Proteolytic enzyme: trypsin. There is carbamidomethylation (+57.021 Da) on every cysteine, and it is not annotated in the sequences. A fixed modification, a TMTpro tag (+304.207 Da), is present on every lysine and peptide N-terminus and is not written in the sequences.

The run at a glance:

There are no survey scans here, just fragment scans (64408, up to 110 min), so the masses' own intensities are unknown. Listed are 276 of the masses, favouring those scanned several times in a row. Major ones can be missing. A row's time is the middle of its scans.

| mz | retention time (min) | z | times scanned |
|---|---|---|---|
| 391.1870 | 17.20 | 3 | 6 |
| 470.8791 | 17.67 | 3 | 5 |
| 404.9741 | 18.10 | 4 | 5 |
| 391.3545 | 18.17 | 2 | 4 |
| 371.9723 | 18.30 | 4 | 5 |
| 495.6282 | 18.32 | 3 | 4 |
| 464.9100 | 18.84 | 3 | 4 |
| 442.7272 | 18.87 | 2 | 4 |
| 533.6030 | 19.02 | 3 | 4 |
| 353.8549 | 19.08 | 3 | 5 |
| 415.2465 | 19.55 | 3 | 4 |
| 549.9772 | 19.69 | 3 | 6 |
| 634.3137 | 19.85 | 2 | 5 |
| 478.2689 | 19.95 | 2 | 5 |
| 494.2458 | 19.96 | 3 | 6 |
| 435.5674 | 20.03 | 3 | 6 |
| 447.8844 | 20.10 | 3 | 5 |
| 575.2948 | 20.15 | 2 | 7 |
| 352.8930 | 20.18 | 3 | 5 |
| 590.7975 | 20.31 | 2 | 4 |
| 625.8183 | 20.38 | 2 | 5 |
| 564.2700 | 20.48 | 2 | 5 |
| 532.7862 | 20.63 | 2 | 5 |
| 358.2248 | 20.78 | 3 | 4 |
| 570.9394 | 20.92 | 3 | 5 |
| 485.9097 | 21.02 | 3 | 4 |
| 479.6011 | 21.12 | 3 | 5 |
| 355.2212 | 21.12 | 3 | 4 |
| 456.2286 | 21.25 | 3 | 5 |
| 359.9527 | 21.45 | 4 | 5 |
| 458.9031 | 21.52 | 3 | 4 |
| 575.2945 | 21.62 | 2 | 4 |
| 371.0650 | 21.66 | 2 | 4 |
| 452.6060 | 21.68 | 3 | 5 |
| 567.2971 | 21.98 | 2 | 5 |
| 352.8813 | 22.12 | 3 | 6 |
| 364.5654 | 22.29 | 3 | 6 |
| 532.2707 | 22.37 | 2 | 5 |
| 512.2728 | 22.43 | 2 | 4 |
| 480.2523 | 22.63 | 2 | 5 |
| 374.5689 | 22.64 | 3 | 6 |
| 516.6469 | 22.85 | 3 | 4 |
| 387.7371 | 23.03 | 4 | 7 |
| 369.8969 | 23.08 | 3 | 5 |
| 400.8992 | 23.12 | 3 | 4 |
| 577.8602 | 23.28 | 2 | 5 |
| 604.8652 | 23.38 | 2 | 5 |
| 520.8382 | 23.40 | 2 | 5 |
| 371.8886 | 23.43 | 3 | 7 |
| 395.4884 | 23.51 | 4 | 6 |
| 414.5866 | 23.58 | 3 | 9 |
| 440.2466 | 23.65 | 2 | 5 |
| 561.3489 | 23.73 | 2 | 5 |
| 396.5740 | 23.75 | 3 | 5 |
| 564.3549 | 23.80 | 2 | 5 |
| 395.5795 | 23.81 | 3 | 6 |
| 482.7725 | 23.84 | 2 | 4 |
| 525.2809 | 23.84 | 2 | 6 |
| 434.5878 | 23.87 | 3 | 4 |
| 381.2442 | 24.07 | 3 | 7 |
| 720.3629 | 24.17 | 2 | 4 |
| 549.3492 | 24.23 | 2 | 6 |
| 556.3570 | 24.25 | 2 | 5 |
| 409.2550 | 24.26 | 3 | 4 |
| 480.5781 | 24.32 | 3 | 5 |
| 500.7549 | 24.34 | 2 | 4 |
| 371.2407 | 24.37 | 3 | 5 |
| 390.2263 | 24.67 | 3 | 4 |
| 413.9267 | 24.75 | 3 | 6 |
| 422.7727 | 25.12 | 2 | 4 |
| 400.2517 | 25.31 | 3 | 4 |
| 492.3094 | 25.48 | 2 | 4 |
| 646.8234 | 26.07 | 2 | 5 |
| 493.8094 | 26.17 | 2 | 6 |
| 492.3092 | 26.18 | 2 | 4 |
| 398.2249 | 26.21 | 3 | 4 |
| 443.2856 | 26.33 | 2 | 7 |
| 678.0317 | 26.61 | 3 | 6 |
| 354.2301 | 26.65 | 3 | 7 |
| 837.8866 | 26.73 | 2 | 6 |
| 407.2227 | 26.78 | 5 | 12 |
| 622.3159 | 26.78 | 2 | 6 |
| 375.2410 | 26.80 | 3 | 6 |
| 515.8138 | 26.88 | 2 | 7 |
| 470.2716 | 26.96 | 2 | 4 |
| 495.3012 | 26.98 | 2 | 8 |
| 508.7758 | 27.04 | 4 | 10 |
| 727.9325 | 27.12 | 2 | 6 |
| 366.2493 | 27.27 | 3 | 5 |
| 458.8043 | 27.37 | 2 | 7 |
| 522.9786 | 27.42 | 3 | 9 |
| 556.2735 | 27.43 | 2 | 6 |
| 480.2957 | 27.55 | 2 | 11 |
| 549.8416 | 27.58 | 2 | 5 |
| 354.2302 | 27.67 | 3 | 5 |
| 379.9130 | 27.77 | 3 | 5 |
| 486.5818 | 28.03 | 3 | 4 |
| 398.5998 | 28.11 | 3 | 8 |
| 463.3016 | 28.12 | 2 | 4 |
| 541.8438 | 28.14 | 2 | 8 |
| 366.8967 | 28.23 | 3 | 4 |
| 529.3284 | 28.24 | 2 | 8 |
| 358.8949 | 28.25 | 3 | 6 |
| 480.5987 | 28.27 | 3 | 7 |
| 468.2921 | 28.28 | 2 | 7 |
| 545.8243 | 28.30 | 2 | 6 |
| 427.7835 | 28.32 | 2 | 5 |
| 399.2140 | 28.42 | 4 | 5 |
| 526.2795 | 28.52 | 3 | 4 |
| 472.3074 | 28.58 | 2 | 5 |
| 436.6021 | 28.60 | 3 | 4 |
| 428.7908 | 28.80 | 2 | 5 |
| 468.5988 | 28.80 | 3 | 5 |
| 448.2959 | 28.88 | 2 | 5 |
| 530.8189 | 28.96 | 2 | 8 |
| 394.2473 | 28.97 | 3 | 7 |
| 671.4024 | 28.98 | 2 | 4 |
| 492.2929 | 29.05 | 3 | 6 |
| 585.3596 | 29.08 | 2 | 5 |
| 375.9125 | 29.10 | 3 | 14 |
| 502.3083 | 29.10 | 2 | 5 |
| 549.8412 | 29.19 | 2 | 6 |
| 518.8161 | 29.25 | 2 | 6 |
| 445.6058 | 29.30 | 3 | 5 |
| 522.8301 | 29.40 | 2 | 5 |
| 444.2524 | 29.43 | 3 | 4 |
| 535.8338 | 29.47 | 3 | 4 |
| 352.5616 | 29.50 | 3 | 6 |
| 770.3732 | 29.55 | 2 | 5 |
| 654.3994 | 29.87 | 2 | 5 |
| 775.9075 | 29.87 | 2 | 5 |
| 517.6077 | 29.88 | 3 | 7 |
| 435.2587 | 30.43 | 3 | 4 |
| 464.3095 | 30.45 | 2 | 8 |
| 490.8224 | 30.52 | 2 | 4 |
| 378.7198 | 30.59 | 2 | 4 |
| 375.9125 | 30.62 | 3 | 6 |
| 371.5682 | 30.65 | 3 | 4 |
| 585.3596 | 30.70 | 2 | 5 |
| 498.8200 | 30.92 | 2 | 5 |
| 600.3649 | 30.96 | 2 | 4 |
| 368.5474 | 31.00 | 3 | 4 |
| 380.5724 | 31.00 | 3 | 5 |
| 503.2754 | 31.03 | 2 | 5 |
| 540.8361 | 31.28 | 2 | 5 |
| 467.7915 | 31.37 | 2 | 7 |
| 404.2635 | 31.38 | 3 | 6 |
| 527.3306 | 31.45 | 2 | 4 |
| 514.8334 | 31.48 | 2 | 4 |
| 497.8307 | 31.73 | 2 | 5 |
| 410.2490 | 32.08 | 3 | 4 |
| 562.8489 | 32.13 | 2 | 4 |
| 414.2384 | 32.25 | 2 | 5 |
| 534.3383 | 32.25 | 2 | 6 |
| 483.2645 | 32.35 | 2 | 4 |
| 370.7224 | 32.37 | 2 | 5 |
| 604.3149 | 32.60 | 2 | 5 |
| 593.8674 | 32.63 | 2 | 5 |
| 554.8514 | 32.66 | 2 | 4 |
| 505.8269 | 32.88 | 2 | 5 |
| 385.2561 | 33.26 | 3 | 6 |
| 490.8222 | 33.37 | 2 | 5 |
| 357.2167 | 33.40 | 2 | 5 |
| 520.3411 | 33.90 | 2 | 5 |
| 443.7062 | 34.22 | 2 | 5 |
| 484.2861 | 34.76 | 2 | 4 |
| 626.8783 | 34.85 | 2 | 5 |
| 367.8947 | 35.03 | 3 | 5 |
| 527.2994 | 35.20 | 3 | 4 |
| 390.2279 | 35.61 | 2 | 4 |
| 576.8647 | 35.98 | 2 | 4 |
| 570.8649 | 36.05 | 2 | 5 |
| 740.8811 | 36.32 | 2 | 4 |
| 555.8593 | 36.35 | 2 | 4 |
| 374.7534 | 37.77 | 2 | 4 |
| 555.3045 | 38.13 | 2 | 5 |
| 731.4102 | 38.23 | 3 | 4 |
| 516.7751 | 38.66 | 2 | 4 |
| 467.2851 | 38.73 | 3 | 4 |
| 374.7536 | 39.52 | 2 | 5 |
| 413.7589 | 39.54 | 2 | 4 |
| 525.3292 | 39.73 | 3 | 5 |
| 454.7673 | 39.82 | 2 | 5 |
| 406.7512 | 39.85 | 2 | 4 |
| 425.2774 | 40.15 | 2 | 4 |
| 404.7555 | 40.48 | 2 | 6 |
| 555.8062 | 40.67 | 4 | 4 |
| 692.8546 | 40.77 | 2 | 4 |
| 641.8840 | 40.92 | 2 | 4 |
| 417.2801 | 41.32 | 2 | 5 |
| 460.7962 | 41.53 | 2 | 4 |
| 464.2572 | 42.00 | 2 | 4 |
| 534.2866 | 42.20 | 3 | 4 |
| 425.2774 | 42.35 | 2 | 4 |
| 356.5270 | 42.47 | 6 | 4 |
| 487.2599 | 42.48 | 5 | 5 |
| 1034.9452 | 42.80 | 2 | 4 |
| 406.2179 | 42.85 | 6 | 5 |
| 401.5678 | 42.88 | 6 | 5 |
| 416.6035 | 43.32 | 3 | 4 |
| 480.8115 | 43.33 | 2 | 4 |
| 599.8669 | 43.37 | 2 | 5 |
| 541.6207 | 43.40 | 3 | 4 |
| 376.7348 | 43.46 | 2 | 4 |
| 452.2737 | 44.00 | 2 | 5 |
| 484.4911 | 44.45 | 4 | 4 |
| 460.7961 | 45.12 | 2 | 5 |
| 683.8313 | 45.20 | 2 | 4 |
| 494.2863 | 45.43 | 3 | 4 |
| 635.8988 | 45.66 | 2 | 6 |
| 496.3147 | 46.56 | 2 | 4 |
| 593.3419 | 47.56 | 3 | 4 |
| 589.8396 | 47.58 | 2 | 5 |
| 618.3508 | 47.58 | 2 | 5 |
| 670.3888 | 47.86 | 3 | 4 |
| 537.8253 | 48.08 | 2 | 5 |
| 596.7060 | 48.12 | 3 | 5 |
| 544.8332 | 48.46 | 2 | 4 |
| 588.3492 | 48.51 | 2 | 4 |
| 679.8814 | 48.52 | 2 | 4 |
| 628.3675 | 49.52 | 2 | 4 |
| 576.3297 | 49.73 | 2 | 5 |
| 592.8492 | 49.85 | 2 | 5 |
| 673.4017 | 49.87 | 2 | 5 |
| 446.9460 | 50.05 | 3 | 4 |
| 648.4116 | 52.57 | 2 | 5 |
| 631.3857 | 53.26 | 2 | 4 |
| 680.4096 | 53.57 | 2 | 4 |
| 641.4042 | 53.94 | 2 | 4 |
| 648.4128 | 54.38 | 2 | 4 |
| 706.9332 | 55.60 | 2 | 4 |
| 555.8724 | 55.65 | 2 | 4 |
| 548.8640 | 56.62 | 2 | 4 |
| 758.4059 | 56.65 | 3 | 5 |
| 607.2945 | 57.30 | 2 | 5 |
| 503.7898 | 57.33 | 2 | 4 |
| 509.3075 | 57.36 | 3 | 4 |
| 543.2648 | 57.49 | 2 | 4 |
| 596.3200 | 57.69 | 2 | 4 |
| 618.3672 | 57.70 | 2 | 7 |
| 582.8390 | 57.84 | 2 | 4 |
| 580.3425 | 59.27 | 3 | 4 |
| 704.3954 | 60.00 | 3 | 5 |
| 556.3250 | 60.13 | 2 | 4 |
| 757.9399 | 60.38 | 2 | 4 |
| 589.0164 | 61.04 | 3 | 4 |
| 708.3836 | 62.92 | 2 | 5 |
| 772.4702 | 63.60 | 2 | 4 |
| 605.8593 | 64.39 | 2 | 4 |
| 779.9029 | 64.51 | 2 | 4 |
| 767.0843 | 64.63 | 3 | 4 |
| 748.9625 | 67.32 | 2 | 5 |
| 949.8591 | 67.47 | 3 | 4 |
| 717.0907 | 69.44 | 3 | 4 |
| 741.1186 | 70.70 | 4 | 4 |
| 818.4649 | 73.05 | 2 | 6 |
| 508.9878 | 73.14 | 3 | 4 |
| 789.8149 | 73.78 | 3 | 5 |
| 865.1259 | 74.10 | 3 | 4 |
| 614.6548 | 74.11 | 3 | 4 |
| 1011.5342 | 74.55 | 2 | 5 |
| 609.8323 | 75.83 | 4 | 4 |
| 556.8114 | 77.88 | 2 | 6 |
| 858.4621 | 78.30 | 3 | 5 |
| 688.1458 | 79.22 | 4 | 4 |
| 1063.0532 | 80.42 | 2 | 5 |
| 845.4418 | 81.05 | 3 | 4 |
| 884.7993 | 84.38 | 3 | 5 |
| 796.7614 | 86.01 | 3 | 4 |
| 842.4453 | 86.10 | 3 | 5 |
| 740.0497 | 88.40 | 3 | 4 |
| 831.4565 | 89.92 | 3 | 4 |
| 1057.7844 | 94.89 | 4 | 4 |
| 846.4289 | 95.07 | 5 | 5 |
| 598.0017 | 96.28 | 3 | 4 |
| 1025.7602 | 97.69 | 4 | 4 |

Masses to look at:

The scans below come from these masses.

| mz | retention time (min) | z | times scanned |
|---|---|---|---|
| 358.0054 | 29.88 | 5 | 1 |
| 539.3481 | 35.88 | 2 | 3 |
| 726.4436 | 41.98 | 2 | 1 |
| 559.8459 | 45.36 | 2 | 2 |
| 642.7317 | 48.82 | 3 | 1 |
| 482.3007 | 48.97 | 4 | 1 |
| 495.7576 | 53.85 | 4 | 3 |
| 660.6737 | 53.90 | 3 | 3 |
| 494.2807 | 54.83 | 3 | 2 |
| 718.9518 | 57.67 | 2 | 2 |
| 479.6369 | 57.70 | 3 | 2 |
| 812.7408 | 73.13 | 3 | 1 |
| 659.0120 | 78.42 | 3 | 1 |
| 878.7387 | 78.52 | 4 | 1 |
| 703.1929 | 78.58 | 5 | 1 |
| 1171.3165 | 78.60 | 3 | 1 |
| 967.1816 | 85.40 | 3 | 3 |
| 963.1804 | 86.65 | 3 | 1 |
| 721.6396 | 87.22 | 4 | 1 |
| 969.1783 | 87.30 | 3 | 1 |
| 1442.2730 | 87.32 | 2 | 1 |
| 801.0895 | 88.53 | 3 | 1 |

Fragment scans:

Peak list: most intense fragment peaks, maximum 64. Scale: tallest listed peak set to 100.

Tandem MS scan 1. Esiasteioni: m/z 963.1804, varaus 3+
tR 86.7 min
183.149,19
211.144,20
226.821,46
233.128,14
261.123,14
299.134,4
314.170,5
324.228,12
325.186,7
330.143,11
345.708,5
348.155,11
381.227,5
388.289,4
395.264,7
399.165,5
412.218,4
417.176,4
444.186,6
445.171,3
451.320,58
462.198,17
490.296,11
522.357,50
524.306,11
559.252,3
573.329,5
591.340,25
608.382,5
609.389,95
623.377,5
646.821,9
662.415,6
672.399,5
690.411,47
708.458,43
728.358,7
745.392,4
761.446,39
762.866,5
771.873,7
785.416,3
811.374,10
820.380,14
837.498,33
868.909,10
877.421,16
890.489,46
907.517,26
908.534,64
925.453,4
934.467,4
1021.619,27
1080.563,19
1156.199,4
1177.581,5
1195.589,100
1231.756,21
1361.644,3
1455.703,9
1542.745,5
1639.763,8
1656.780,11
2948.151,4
Peptide: GQTVAEW[+3.9949]DPYSNPIIAEVSAK
Confidence: 90%
Ions assigned:
183.15: internal PI-28
211.14: internal PI
233.13: internal PY-28
261.12: internal PY
299.13: internal SNP
314.17: internal IAE
324.23: internal PII
325.19: internal NPI
330.14: internal PYS-18
348.16: internal PYS
395.26: internal PIIA
412.22: internal SNPI
451.32: y(1)
462.20: internal PYSN
490.30: b(2)
522.36: y(2)
524.31: internal PIIAE
559.25: internal PYSNP
573.33: b(3)-18
591.34: b(3)
609.39: y(3)
623.38: internal PIIAEV
662.42: a(4)
672.40: b(4)-18
690.41: b(4)
708.46: y(4)
761.45: b(5)
837.50: y(5)
890.49: b(6)
908.53: y(6)
1021.62: y(7)
1080.56: b(7)
1177.58: b(8)-18
1195.59: b(8)
1231.76: y(9)
1455.70: b(10)
1542.75: b(11)
1639.76: b(12)-17
1656.78: b(12)

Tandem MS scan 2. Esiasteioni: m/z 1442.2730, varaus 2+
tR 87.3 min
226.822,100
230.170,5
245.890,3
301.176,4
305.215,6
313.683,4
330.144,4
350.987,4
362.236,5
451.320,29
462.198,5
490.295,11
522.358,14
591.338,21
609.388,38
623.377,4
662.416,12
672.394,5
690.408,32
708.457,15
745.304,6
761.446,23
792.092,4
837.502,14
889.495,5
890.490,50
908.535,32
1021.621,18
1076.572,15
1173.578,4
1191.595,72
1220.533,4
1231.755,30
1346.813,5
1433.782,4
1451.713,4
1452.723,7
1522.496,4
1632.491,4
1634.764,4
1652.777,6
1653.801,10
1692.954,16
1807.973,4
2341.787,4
Relative to scan 1, this peptide measures about 3.99 Da lighter. Recurring here: that scan's y(1), y(2), y(3), y(4), y(5), y(6), y(7) and y(9). Moved by the same mass: that scan's b(7) to 1076.57, b(8) to 1191.60, b(10) to 1451.71, b(12) to 1652.78.
Peptide: GQTVAEWDPYSNPIIAEVSAK
Confidence: 99%
Ions assigned:
305.22: cleaved tag
362.24: b(1)
451.32: y(1)
462.20: internal PYSN
490.30: b(2)
522.36: y(2)
591.34: b(3)
609.39: y(3)
623.38: internal PIIAEV
662.42: a(4)
672.39: b(4)-18
690.41: b(4)
708.46: y(4)
761.45: b(5)
837.50: y(5)
890.49: b(6)
908.54: y(6)
1021.62: y(7)
1076.57: b(7)
1173.58: b(8)-18
1191.60: b(8)
1231.76: y(9)
1451.71: b(10)
1634.76: b(12)-18
1652.78: b(12)
1692.95: y(13)
1807.97: y(14)

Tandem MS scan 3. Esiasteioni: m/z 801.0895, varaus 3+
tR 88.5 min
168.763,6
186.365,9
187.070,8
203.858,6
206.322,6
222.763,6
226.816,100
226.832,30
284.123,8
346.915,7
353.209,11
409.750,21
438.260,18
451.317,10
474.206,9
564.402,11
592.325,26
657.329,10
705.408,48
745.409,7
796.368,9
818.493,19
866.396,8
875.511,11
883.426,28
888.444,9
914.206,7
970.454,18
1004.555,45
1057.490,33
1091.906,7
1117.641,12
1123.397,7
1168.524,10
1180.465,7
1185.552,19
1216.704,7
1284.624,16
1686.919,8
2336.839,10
Peptide: ASELLGEIVQSSPEFTYAR
Confidence: 99%
Ions assigned:
187.07: internal GE
592.33: b(3)
657.33: y(5)
705.41: b(4)
818.49: b(5)
866.40: y(7)-17
875.51: b(6)
883.43: y(7)
970.45: y(8)
1004.56: b(7)
1057.49: y(9)
1117.64: b(8)
1168.52: y(10)-17
1185.55: y(10)
1216.70: b(9)
1284.62: y(11)

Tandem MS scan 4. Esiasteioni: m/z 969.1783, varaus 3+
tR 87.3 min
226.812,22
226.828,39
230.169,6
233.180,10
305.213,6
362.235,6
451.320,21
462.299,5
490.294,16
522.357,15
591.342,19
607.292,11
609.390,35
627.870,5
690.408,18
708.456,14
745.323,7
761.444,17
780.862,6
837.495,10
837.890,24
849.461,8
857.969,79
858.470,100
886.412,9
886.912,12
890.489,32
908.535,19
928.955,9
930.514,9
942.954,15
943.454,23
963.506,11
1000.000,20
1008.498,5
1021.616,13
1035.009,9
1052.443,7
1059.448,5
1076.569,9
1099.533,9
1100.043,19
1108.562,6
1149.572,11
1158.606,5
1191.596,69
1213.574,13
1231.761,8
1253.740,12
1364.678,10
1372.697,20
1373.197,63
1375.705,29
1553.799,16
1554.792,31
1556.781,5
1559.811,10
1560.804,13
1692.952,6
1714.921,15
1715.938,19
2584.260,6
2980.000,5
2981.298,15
Against scan 2, this peptide measures about 21.98 Da heavier. Shared peaks include scan 2's y(2), y(3), y(4), y(5), y(6), y(7), y(9) and y(13). Moved by the same mass: scan 2's b(8) to 1213.57.
Peptide: GQTVAEWDPYSNPIIAEVSAK plus a sodium ion in place of a proton (+21.982 Da), site not determined
Confidence: 90%
Ions assigned:
305.21: cleaved tag
362.24: b(1)
451.32: y(1)
462.30: a(2)
490.29: b(2)
522.36: y(2)
591.34: b(3)
609.39: y(3)
690.41: b(4)
708.46: y(4)
761.44: b(5)
837.50: y(5)
890.49: b(6)
908.54: y(6)
963.51: parent-17^3+
1000.00: y(15)-17^2+
1021.62: y(7)
1076.57: b(7)
1100.04: y(17)-17^2+
1108.56: y(17)^2+
1149.57: y(18)-17^2+
1213.57: b(8)
1231.76: y(9)
1692.95: y(13)

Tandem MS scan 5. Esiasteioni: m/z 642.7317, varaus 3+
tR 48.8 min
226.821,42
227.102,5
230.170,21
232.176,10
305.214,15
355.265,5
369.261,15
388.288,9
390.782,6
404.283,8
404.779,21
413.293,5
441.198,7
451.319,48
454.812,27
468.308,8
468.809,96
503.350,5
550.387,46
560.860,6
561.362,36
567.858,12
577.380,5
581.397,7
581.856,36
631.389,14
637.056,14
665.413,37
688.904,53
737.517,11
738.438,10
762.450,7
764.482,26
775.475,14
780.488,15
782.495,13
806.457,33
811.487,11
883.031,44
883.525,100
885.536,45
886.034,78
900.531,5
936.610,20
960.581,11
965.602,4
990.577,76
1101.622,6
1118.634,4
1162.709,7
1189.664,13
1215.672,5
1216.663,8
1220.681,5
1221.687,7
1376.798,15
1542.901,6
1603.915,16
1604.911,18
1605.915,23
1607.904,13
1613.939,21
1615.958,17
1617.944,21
Peptide: KAQPEVDVK
Confidence: 99%
Ions assigned:
227.10: internal PE
305.21: cleaved tag
369.26: b(1)^2+
404.78: b(2)^2+
441.20: internal PEVD
451.32: y(1)
468.81: b(3)^2+
550.39: y(2)
581.86: b(5)^2+
631.39: b(6)^2+
637.06: parent-17^3+
665.41: y(3)
688.90: b(7)^2+
737.52: b(1)
738.44: b(8)^2+
764.48: y(4)
936.61: b(3)
990.58: y(6)
1118.63: y(7)
1162.71: b(5)
1189.66: y(8)
1376.80: b(7)

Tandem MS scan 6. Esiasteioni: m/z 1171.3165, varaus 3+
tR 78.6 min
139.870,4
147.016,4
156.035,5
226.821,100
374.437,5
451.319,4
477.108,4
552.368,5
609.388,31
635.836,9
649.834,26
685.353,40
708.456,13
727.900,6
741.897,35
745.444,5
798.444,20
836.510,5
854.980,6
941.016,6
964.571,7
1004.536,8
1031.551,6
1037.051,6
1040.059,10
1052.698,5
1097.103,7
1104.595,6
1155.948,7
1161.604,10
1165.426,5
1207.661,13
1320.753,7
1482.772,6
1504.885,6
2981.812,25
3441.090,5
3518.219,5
Peptide: GLGVSGEAEGHALLLGNQALLNEQQVGTK
Confidence: 99%
Ions assigned:
451.32: y(1)
552.37: y(2)
609.39: y(3)
649.83: b(11)^2+
685.35: b(12)^2+
708.46: y(4)
741.90: b(13)^2+
798.44: b(14)^2+
836.51: y(5)
854.98: b(15)^2+
964.57: y(6)
1004.54: b(18)^2+
1031.55: b(19)-17^2+
1040.06: b(19)^2+
1104.60: b(9)
1161.60: b(10)
1207.66: y(8)
1320.75: y(9)
1482.77: b(13)

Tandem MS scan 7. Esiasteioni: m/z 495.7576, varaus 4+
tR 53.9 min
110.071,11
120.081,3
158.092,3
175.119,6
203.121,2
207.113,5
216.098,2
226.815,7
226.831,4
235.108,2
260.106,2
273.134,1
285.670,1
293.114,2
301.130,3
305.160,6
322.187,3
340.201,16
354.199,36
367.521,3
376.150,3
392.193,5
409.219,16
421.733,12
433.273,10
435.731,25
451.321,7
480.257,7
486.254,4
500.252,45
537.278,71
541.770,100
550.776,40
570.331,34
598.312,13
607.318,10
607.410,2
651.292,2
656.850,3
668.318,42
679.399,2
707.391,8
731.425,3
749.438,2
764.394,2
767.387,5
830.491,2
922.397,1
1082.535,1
Peptide: QHHYETIVMGASFR
Confidence: 99%
Ions assigned:
110.07: imm. H
120.08: imm. F
158.09: y(1)-17
175.12: y(1)
207.11: internal SF-28
216.10: internal GAS
235.11: internal SF
260.11: internal MGA
273.13: internal HY-28
285.67: b(2)^2+
293.11: internal YE
301.13: internal HY
305.16: y(2)-17
322.19: y(2)
354.20: b(3)^2+
367.52: b(6)^3+
392.19: y(3)-17
409.22: y(3)
433.27: b(1)
435.73: b(4)^2+
480.26: y(4)
500.25: b(5)^2+
537.28: y(5)
541.77: b(6)-18^2+
550.78: b(6)^2+
570.33: b(2)
598.31: b(7)-18^2+
607.32: b(7)^2+
651.29: y(6)-17
656.85: b(8)^2+
668.32: y(6)
679.40: a(3)
707.39: b(3)
767.39: y(7)
1082.54: b(6)-18

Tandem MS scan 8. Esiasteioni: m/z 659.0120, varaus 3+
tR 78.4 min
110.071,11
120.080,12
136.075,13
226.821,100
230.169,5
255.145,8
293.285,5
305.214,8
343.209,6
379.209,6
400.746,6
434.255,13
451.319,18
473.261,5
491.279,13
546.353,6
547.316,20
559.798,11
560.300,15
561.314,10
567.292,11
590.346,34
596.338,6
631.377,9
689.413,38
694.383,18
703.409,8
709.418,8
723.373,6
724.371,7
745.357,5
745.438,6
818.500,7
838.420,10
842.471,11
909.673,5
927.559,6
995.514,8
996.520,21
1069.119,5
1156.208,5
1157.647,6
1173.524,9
Peptide: ADVVIGDYNYAFAPR
Confidence: 98%
Ions assigned:
120.08: imm. F
136.08: imm. Y
255.15: y(2)-17
305.21: cleaved tag
343.21: y(3)
491.28: b(2)
561.31: y(5)
590.35: b(3)
689.41: b(4)
724.37: y(6)
838.42: y(7)
1173.52: y(10)

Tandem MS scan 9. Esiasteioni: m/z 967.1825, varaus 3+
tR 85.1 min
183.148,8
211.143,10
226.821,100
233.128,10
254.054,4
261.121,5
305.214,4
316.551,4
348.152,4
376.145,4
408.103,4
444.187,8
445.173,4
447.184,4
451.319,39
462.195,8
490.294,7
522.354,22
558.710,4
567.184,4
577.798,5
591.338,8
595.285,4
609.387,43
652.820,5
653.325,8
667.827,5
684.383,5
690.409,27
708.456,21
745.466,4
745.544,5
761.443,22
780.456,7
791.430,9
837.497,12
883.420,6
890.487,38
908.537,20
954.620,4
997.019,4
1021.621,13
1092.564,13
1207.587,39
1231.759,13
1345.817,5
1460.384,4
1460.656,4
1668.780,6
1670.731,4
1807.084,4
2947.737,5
Against scan 2, this peptide measures about 15.99 Da heavier. The peaks in common include scan 2's y(1), y(2), y(3), y(4), y(5), y(6), y(7) and y(9). Shifted by that mass: that scan's b(7) to 1092.56, b(8) to 1207.59, b(12) to 1668.78.
Peptide: GQTVAEW[+15.9949]DPYSNPIIAEVSAK
Confidence: 90%
Ions assigned:
183.15: internal PI-28
211.14: internal PI
233.13: internal PY-28
261.12: internal PY
305.21: cleaved tag
348.15: internal PYS
451.32: y(1)
462.20: internal PYSN
490.29: b(2)
522.35: y(2)
591.34: b(3)
609.39: y(3)
690.41: b(4)
708.46: y(4)
761.44: b(5)
837.50: y(5)
890.49: b(6)
908.54: y(6)
997.02: y(15)-17^2+
1021.62: y(7)
1092.56: b(7)
1207.59: b(8)
1231.76: y(9)
1668.78: b(12)

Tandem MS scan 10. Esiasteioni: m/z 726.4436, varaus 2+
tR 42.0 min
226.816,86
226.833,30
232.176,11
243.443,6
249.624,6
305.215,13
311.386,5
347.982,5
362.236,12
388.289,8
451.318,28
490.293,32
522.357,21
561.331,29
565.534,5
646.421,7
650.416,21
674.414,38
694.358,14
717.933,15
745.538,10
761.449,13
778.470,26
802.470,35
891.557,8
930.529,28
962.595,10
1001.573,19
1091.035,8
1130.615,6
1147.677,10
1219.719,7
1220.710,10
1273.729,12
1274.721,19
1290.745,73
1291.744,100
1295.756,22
Peptide: GQALQQAK
Confidence: 99%
Ions assigned:
305.22: cleaved tag
362.24: b(1)
451.32: y(1)
490.29: b(2)
522.36: y(2)
561.33: b(3)
646.42: a(4)
650.42: y(3)
674.41: b(4)
717.93: parent-17^2+
761.45: y(4)-17
778.47: y(4)
802.47: b(5)
891.56: y(5)
930.53: b(6)
962.60: y(6)
1001.57: b(7)

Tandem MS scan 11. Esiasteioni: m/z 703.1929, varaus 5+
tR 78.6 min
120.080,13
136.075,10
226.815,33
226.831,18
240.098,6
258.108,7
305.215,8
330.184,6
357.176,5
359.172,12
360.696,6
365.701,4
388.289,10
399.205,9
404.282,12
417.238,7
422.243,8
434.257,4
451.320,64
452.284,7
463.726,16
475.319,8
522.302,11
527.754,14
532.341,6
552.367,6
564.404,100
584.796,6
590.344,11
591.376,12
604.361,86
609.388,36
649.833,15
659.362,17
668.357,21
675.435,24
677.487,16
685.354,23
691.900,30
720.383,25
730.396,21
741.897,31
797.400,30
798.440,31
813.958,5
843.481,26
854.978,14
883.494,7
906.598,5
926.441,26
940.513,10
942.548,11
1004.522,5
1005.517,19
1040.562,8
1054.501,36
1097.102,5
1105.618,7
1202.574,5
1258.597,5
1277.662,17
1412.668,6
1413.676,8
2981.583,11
Same neutral mass as scan 6, at another charge and at about the same time. Shared peaks include scan 6's b(11)^2+, b(12)^2+, b(13)^2+, b(14)^2+, b(15)^2+, y(1), y(2) and y(3).
Peptide: GLGVSGEAEGHALLLGNQALLNEQQVGTK
Confidence: 90%
Ions assigned:
240.10: internal GEA-18
258.11: internal GEA
305.22: cleaved tag
357.18: internal LNE
451.32: y(1)
475.32: b(2)
532.34: b(3)
552.37: y(2)
591.38: y(3)-18
609.39: y(3)
649.83: b(11)^2+
685.35: b(12)^2+
741.90: b(13)^2+
798.44: b(14)^2+
854.98: b(15)^2+
883.49: b(16)^2+
940.51: b(17)^2+
Probable second peptide in the scan: ESQAIGDYVLAHAYLR/3 at m/z 704.05, with y(4) 522.30, y(5) 659.36, b(4) 720.38, y(6) 730.40, y(7) 843.48, y(8) 942.55, b(7) 1005.52, y(9) 1105.62, y(11) 1277.66

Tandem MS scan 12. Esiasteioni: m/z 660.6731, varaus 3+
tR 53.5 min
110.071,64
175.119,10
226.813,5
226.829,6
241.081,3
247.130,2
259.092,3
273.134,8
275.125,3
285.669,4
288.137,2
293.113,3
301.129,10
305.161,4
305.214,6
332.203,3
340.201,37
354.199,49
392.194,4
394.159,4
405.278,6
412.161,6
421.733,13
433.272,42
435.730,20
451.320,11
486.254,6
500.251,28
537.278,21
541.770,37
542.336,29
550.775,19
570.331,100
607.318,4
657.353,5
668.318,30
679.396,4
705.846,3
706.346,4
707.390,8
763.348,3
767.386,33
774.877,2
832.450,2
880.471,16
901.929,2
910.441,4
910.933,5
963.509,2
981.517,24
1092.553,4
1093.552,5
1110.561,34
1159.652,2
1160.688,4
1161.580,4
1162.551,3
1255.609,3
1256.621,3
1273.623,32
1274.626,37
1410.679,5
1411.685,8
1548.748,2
The same neutral mass as scan 7, at another charge and at about the same time. The peaks in common include scan 7's b(4)^2+, b(5)^2+, b(6)^2+, b(7)^2+, y(1), y(5), y(6) and y(7).
Peptide: QHHYETIVMGASFR
Confidence: 99%
Ions assigned:
110.07: imm. H
175.12: y(1)
247.13: internal HH-28
273.13: internal HY-28
275.13: internal HH
285.67: b(2)^2+
288.14: internal VMG
293.11: internal YE
301.13: internal HY
305.16: y(2)-17
305.21: cleaved tag
354.20: b(3)^2+
392.19: y(3)-17
394.16: internal YET
405.28: a(1)
433.27: b(1)
435.73: b(4)^2+
500.25: b(5)^2+
537.28: y(5)
541.77: b(6)-18^2+
542.34: a(2)
550.78: b(6)^2+
570.33: b(2)
607.32: b(7)^2+
668.32: y(6)
679.40: a(3)
705.85: y(12)^2+
706.35: y(12)^2+ isotope
707.39: b(3)
767.39: y(7)
880.47: y(8)
963.51: y(9)-18
981.52: y(9)
1092.55: y(10)-18
1093.55: y(10)-18 isotope
1110.56: y(10)
1255.61: y(11)-18
1256.62: y(11)-18 isotope
1273.62: y(11)
1274.63: y(11) isotope
1410.68: y(12)
1411.69: y(12) isotope

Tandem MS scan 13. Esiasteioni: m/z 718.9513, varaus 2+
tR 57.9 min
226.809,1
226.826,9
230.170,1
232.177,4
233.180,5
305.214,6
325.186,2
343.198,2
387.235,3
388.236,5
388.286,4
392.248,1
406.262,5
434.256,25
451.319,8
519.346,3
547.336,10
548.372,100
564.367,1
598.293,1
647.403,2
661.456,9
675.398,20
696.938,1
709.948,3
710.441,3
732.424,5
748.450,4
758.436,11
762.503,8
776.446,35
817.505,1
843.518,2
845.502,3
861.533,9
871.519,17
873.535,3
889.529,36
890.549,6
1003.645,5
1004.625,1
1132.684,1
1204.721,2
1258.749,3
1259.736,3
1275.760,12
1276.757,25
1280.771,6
Peptide: ELQTIPK
Confidence: 99%
Ions assigned:
305.21: cleaved tag
325.19: internal LQT-18
343.20: internal LQT
406.26: a(1)
434.26: b(1)
451.32: y(1)
519.35: a(2)
547.34: b(2)
548.37: y(2)
647.40: a(3)
661.46: y(3)
675.40: b(3)
709.95: parent-18^2+
710.44: parent-17^2+
748.45: a(4)
758.44: b(4)-18
762.50: y(4)
776.45: b(4)
861.53: a(5)
871.52: b(5)-18
873.54: y(5)-17
889.53: b(5)
1003.65: y(6)

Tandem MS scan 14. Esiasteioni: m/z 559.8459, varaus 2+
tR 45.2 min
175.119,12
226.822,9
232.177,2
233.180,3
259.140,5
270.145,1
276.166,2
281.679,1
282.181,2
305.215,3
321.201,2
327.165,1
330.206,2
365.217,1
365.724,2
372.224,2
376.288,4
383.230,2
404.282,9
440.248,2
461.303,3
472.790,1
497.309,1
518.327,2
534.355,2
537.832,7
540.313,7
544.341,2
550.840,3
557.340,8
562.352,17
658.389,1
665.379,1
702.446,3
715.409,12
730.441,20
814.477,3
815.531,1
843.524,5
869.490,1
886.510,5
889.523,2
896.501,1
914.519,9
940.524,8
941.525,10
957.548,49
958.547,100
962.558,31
Peptide: VGTPAITR
Confidence: 99%
Ions assigned:
175.12: y(1)
259.14: y(2)-17
270.15: internal TPA
276.17: y(2)
282.18: internal PAI
305.22: cleaved tag
327.17: internal GTPA
372.22: y(3)-17
376.29: a(1)
383.23: internal TPAI
404.28: b(1)
461.30: b(2)
534.36: a(3)
540.31: y(5)-17
544.34: b(3)-18
550.84: parent-18^2+
557.34: y(5)
562.35: b(3)
658.39: y(6)
702.45: a(5)
715.41: y(7)
730.44: b(5)
815.53: a(6)
843.52: b(6)

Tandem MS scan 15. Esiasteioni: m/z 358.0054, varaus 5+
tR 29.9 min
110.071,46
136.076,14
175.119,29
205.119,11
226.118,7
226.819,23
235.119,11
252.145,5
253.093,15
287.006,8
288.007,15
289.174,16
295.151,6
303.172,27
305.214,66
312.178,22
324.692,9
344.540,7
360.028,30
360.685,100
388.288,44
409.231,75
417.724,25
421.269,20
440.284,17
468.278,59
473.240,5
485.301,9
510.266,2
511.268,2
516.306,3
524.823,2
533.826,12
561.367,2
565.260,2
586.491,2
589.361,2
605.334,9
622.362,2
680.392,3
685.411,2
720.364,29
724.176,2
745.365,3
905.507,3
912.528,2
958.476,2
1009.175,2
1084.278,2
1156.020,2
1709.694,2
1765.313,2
Peptide: YHDPQKPHR
Confidence: 99%
Ions assigned:
110.07: imm. H
136.08: imm. Y
175.12: y(1)
205.12: y(3)^2+
226.12: internal PQ
235.12: internal PH
253.09: internal HD
295.15: y(2)-17
303.17: b(2)^2+
305.21: cleaved tag
312.18: y(2)
360.69: b(3)^2+
409.23: y(3)
421.27: y(4)^2+
440.28: a(1)
468.28: b(1)
473.24: b(5)^2+
485.30: y(5)^2+
533.83: y(6)^2+
561.37: internal QK
605.33: b(2)
680.39: b(6)-18^2+
720.36: b(3)

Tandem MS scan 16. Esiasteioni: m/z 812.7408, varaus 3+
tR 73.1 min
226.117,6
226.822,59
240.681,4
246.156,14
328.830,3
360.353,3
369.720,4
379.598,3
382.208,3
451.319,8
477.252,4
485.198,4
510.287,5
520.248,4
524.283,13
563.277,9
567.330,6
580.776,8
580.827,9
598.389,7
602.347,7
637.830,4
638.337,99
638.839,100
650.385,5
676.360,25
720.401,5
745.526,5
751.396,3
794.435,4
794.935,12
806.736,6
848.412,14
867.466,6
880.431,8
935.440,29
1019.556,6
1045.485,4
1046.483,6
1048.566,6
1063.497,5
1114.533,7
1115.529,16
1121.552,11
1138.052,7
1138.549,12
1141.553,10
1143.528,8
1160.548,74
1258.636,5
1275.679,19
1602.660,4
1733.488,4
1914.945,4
Peptide: RFEFYLDPQSGDISTEAR picked at isotope +1
Confidence: 99%
Ions assigned:
226.12: internal PQ
246.16: y(2)
485.20: internal PQSGD
524.28: b(5)^2+
563.28: y(5)
580.78: y(11)^2+
580.83: b(6)^2+
638.34: b(7)^2+
638.84: b(7)^2+ isotope
676.36: y(6)
720.40: b(3)-17
806.74: parent-17^3+
848.41: y(8)
867.47: b(4)-17
880.43: b(12)^2+
935.44: y(9)
1045.49: y(10)-18
1046.48: y(10)-17
1063.50: y(10)
1143.53: y(11)-17
1160.55: y(11)
1258.64: b(7)-17
1275.68: b(7)

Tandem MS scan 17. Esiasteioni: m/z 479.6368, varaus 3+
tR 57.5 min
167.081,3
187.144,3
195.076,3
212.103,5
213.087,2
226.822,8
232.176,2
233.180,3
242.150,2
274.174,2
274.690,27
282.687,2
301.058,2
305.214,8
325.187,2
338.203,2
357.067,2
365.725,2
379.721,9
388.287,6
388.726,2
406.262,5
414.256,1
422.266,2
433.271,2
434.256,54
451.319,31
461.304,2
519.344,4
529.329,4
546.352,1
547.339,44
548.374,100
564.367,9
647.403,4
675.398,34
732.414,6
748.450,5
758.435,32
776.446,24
The same neutral mass as scan 13, in a different charge state and at about the same time. Shared peaks include scan 13's b(1), b(2), b(3), b(4), y(1) and y(2).
Peptide: ELQTIPK
Confidence: 99%
Ions assigned:
242.15: internal LQ
274.69: y(2)^2+
305.21: cleaved tag
406.26: a(1)
434.26: b(1)
451.32: y(1)
519.34: a(2)
529.33: b(2)-18
547.34: b(2)
548.37: y(2)
647.40: a(3)
675.40: b(3)
748.45: a(4)
758.44: b(4)-18
776.45: b(4)

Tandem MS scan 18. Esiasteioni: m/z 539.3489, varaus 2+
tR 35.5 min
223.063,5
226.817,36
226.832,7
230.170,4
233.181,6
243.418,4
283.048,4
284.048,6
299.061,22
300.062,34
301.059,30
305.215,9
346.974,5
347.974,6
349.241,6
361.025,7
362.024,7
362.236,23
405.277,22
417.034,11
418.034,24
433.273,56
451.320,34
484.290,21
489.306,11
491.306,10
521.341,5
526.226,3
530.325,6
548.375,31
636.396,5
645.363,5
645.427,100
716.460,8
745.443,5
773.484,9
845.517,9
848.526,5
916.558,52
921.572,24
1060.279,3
Peptide: unidentified

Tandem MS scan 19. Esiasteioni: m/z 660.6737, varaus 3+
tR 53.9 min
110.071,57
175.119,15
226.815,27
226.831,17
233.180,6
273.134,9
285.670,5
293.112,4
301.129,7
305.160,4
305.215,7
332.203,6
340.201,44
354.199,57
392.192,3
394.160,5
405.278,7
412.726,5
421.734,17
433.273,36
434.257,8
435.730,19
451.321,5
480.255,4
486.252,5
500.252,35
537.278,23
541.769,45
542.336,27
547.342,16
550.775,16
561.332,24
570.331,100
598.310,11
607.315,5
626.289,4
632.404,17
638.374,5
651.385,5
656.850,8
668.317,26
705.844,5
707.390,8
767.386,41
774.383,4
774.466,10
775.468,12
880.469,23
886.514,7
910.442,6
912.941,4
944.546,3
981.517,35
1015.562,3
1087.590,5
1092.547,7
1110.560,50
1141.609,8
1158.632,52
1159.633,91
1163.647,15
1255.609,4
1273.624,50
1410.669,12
Same precursor as scan 12 and at about the same time. Shared peaks include that scan's y(6), y(7), y(8), y(9), y(10), y(11), y(12) and y(12)^2+.
Peptide: QHHYETIVMGASFR
Confidence: 99%
Ions assigned:
110.07: imm. H
175.12: y(1)
273.13: internal HY-28
285.67: b(2)^2+
293.11: internal YE
301.13: internal HY
305.16: y(2)-17
305.22: cleaved tag
354.20: b(3)^2+
392.19: y(3)-17
394.16: internal YET
405.28: a(1)
433.27: b(1)
435.73: b(4)^2+
480.26: y(4)
500.25: b(5)^2+
537.28: y(5)
541.77: b(6)-18^2+
542.34: a(2)
550.78: b(6)^2+
570.33: b(2)
598.31: b(7)-18^2+
607.32: b(7)^2+
656.85: b(8)^2+
668.32: y(6)
705.84: y(12)^2+
707.39: b(3)
767.39: y(7)
880.47: y(8)
981.52: y(9)
1092.55: y(10)-18
1110.56: y(10)
1255.61: y(11)-18
1273.62: y(11)
1410.67: y(12)

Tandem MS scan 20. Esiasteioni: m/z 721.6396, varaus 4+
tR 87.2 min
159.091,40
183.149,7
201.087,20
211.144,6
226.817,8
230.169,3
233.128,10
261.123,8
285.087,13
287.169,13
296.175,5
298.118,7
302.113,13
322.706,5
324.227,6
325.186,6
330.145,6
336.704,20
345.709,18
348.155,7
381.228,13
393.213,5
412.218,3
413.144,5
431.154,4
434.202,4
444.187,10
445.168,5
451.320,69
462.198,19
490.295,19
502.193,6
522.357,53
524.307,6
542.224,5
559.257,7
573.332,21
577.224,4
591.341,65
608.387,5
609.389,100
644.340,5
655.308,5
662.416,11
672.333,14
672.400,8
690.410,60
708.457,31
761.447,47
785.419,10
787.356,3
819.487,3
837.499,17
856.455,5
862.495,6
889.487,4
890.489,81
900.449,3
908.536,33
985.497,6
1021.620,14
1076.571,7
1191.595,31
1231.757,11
The same neutral mass as scan 2, at another charge and at about the same time. Shared peaks include that scan's y(1), y(2), y(3), y(4), y(5), y(6), y(7) and y(9).
Peptide: GQTVAEWDPYSNPIIAEVSAK
Confidence: 99%
Ions assigned:
159.09: imm. W
183.15: internal PI-28
201.09: internal AE
211.14: internal PI
233.13: internal PY-28
261.12: internal PY
302.11: internal WD
324.23: internal PII
325.19: internal NPI
330.15: internal PYS-18
348.16: internal PYS
412.22: internal SNPI
413.14: internal EWD-18
431.15: internal EWD
451.32: y(1)
462.20: internal PYSN
490.30: b(2)
502.19: internal AEWD
522.36: y(2)
524.31: internal PIIAE
573.33: b(3)-18
591.34: b(3)
609.39: y(3)
662.42: a(4)
672.33: internal PYSNPI
672.40: b(4)-18
690.41: b(4)
708.46: y(4)
761.45: b(5)
819.49: y(5)-18
837.50: y(5)
862.50: a(6)
890.49: b(6)
908.54: y(6)
1021.62: y(7)
1076.57: b(7)
1191.60: b(8)
1231.76: y(9)

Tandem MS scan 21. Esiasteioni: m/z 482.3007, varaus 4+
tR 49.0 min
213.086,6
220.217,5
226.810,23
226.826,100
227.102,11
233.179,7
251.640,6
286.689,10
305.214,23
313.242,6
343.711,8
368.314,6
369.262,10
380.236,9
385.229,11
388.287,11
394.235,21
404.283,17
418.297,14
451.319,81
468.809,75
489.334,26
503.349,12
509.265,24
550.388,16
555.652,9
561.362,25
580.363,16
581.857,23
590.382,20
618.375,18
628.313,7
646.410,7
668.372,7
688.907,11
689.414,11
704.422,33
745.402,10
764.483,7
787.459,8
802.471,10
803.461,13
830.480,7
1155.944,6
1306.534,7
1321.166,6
The same neutral mass as scan 5, at another charge and at about the same time. Shared peaks include that scan's b(1)^2+, b(3)^2+, b(5)^2+, b(7)^2+, y(1), y(2) and y(4).
Peptide: KAQPEVDVK
Confidence: 98%
Ions assigned:
305.21: cleaved tag
369.26: b(1)^2+
451.32: y(1)
468.81: b(3)^2+
550.39: y(2)
581.86: b(5)^2+
688.91: b(7)^2+
689.41: b(7)^2+ isotope
764.48: y(4)

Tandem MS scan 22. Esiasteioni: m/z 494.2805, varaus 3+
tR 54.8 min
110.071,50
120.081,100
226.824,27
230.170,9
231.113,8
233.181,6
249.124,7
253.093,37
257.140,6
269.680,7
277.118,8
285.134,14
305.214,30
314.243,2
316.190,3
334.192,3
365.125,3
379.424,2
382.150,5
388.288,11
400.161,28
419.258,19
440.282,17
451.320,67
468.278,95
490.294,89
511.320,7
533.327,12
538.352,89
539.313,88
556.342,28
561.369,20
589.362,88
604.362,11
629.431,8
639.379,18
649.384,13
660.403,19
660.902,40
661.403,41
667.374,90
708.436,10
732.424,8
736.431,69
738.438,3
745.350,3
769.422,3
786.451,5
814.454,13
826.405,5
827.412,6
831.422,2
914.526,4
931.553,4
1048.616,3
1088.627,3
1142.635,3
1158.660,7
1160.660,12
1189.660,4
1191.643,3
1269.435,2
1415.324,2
Peptide: YAQFESK
Confidence: 99%
Ions assigned:
120.08: imm. F
249.12: internal FE-28
269.68: y(2)^2+
277.12: internal FE
305.21: cleaved tag
440.28: a(1)
451.32: y(1)
468.28: b(1)
511.32: a(2)
538.35: y(2)
539.31: b(2)
639.38: a(3)
649.38: y(3)-18
667.37: b(3)

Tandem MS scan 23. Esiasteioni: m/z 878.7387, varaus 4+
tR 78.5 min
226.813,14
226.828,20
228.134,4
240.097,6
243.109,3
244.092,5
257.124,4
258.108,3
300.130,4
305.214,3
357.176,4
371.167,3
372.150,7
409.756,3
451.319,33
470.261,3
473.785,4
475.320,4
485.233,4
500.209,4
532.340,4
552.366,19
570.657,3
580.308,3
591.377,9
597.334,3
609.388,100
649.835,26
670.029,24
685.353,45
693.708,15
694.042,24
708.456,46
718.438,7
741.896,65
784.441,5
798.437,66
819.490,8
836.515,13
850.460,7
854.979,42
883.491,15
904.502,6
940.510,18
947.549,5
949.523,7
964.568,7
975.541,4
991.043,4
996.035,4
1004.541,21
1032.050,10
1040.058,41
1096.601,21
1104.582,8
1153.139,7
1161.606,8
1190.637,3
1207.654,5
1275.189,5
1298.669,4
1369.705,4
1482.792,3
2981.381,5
Same neutral mass as scan 6, at another charge and at about the same time. Shared peaks include scan 6's b(19)^2+, y(1), y(2), y(3), y(4), y(5), y(6) and y(8).
Peptide: GLGVSGEAEGHALLLGNQALLNEQQVGTK
Confidence: 99%
Ions assigned:
228.13: internal LN
240.10: internal EQ-18
243.11: internal NQ
244.09: internal NE
257.12: internal QQ
258.11: internal EQ
300.13: internal GNQ
305.21: cleaved tag
357.18: internal LNE
371.17: internal GNQA
372.15: internal NEQ
409.76: y(5)-18^2+
451.32: y(1)
470.26: internal LLNE
473.79: y(6)-18^2+
475.32: b(2)
485.23: internal LNEQ
500.21: internal NEQQ
532.34: b(3)
552.37: y(2)
591.38: y(3)-18
609.39: y(3)
649.84: b(11)^2+
685.35: b(12)^2+
708.46: y(4)
718.44: b(5)
741.90: b(13)^2+
784.44: y(19)^3+
798.44: b(14)^2+
819.49: y(5)-17
836.52: y(5)
854.98: b(15)^2+
883.49: b(16)^2+
904.50: b(7)
940.51: b(17)^2+
947.55: y(6)-17
964.57: y(6)
975.54: b(8)
996.04: b(18)-17^2+
1004.54: b(18)^2+
1040.06: b(19)^2+
1096.60: b(20)^2+
1104.58: b(9)
1153.14: b(21)^2+
1161.61: b(10)
1190.64: y(8)-17
1207.65: y(8)
1298.67: b(11)
1369.71: b(12)
1482.79: b(13)

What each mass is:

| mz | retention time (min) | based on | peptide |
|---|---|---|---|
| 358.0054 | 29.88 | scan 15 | YHDPQKPHR |
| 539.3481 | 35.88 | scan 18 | no label |
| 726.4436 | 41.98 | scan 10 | GQALQQAK |
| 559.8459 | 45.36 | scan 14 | VGTPAITR |
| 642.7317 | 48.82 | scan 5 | KAQPEVDVK |
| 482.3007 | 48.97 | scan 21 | KAQPEVDVK |
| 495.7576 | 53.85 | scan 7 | QHHYETIVMGASFR |
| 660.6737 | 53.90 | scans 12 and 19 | QHHYETIVMGASFR |
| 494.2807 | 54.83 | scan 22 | YAQFESK |
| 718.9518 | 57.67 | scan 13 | ELQTIPK |
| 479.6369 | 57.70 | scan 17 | ELQTIPK |
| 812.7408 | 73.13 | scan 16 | RFEFYLDPQSGDISTEAR picked at isotope +1 |
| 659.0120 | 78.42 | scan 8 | ADVVIGDYNYAFAPR |
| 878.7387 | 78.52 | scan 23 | GLGVSGEAEGHALLLGNQALLNEQQVGTK |
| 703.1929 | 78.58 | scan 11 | GLGVSGEAEGHALLLGNQALLNEQQVGTK |
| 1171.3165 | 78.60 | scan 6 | GLGVSGEAEGHALLLGNQALLNEQQVGTK |
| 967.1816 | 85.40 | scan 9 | GQTVAEW[+15.9949]DPYSNPIIAEVSAK |
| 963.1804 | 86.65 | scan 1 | GQTVAEW[+3.9949]DPYSNPIIAEVSAK |
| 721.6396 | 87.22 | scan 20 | GQTVAEWDPYSNPIIAEVSAK |
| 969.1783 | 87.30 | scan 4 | GQTVAEWDPYSNPIIAEVSAK with a sodium ion in place of a proton (+21.982 Da); the site is not settled |
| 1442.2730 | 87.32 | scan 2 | GQTVAEWDPYSNPIIAEVSAK |
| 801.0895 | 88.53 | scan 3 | ASELLGEIVQSSPEFTYAR |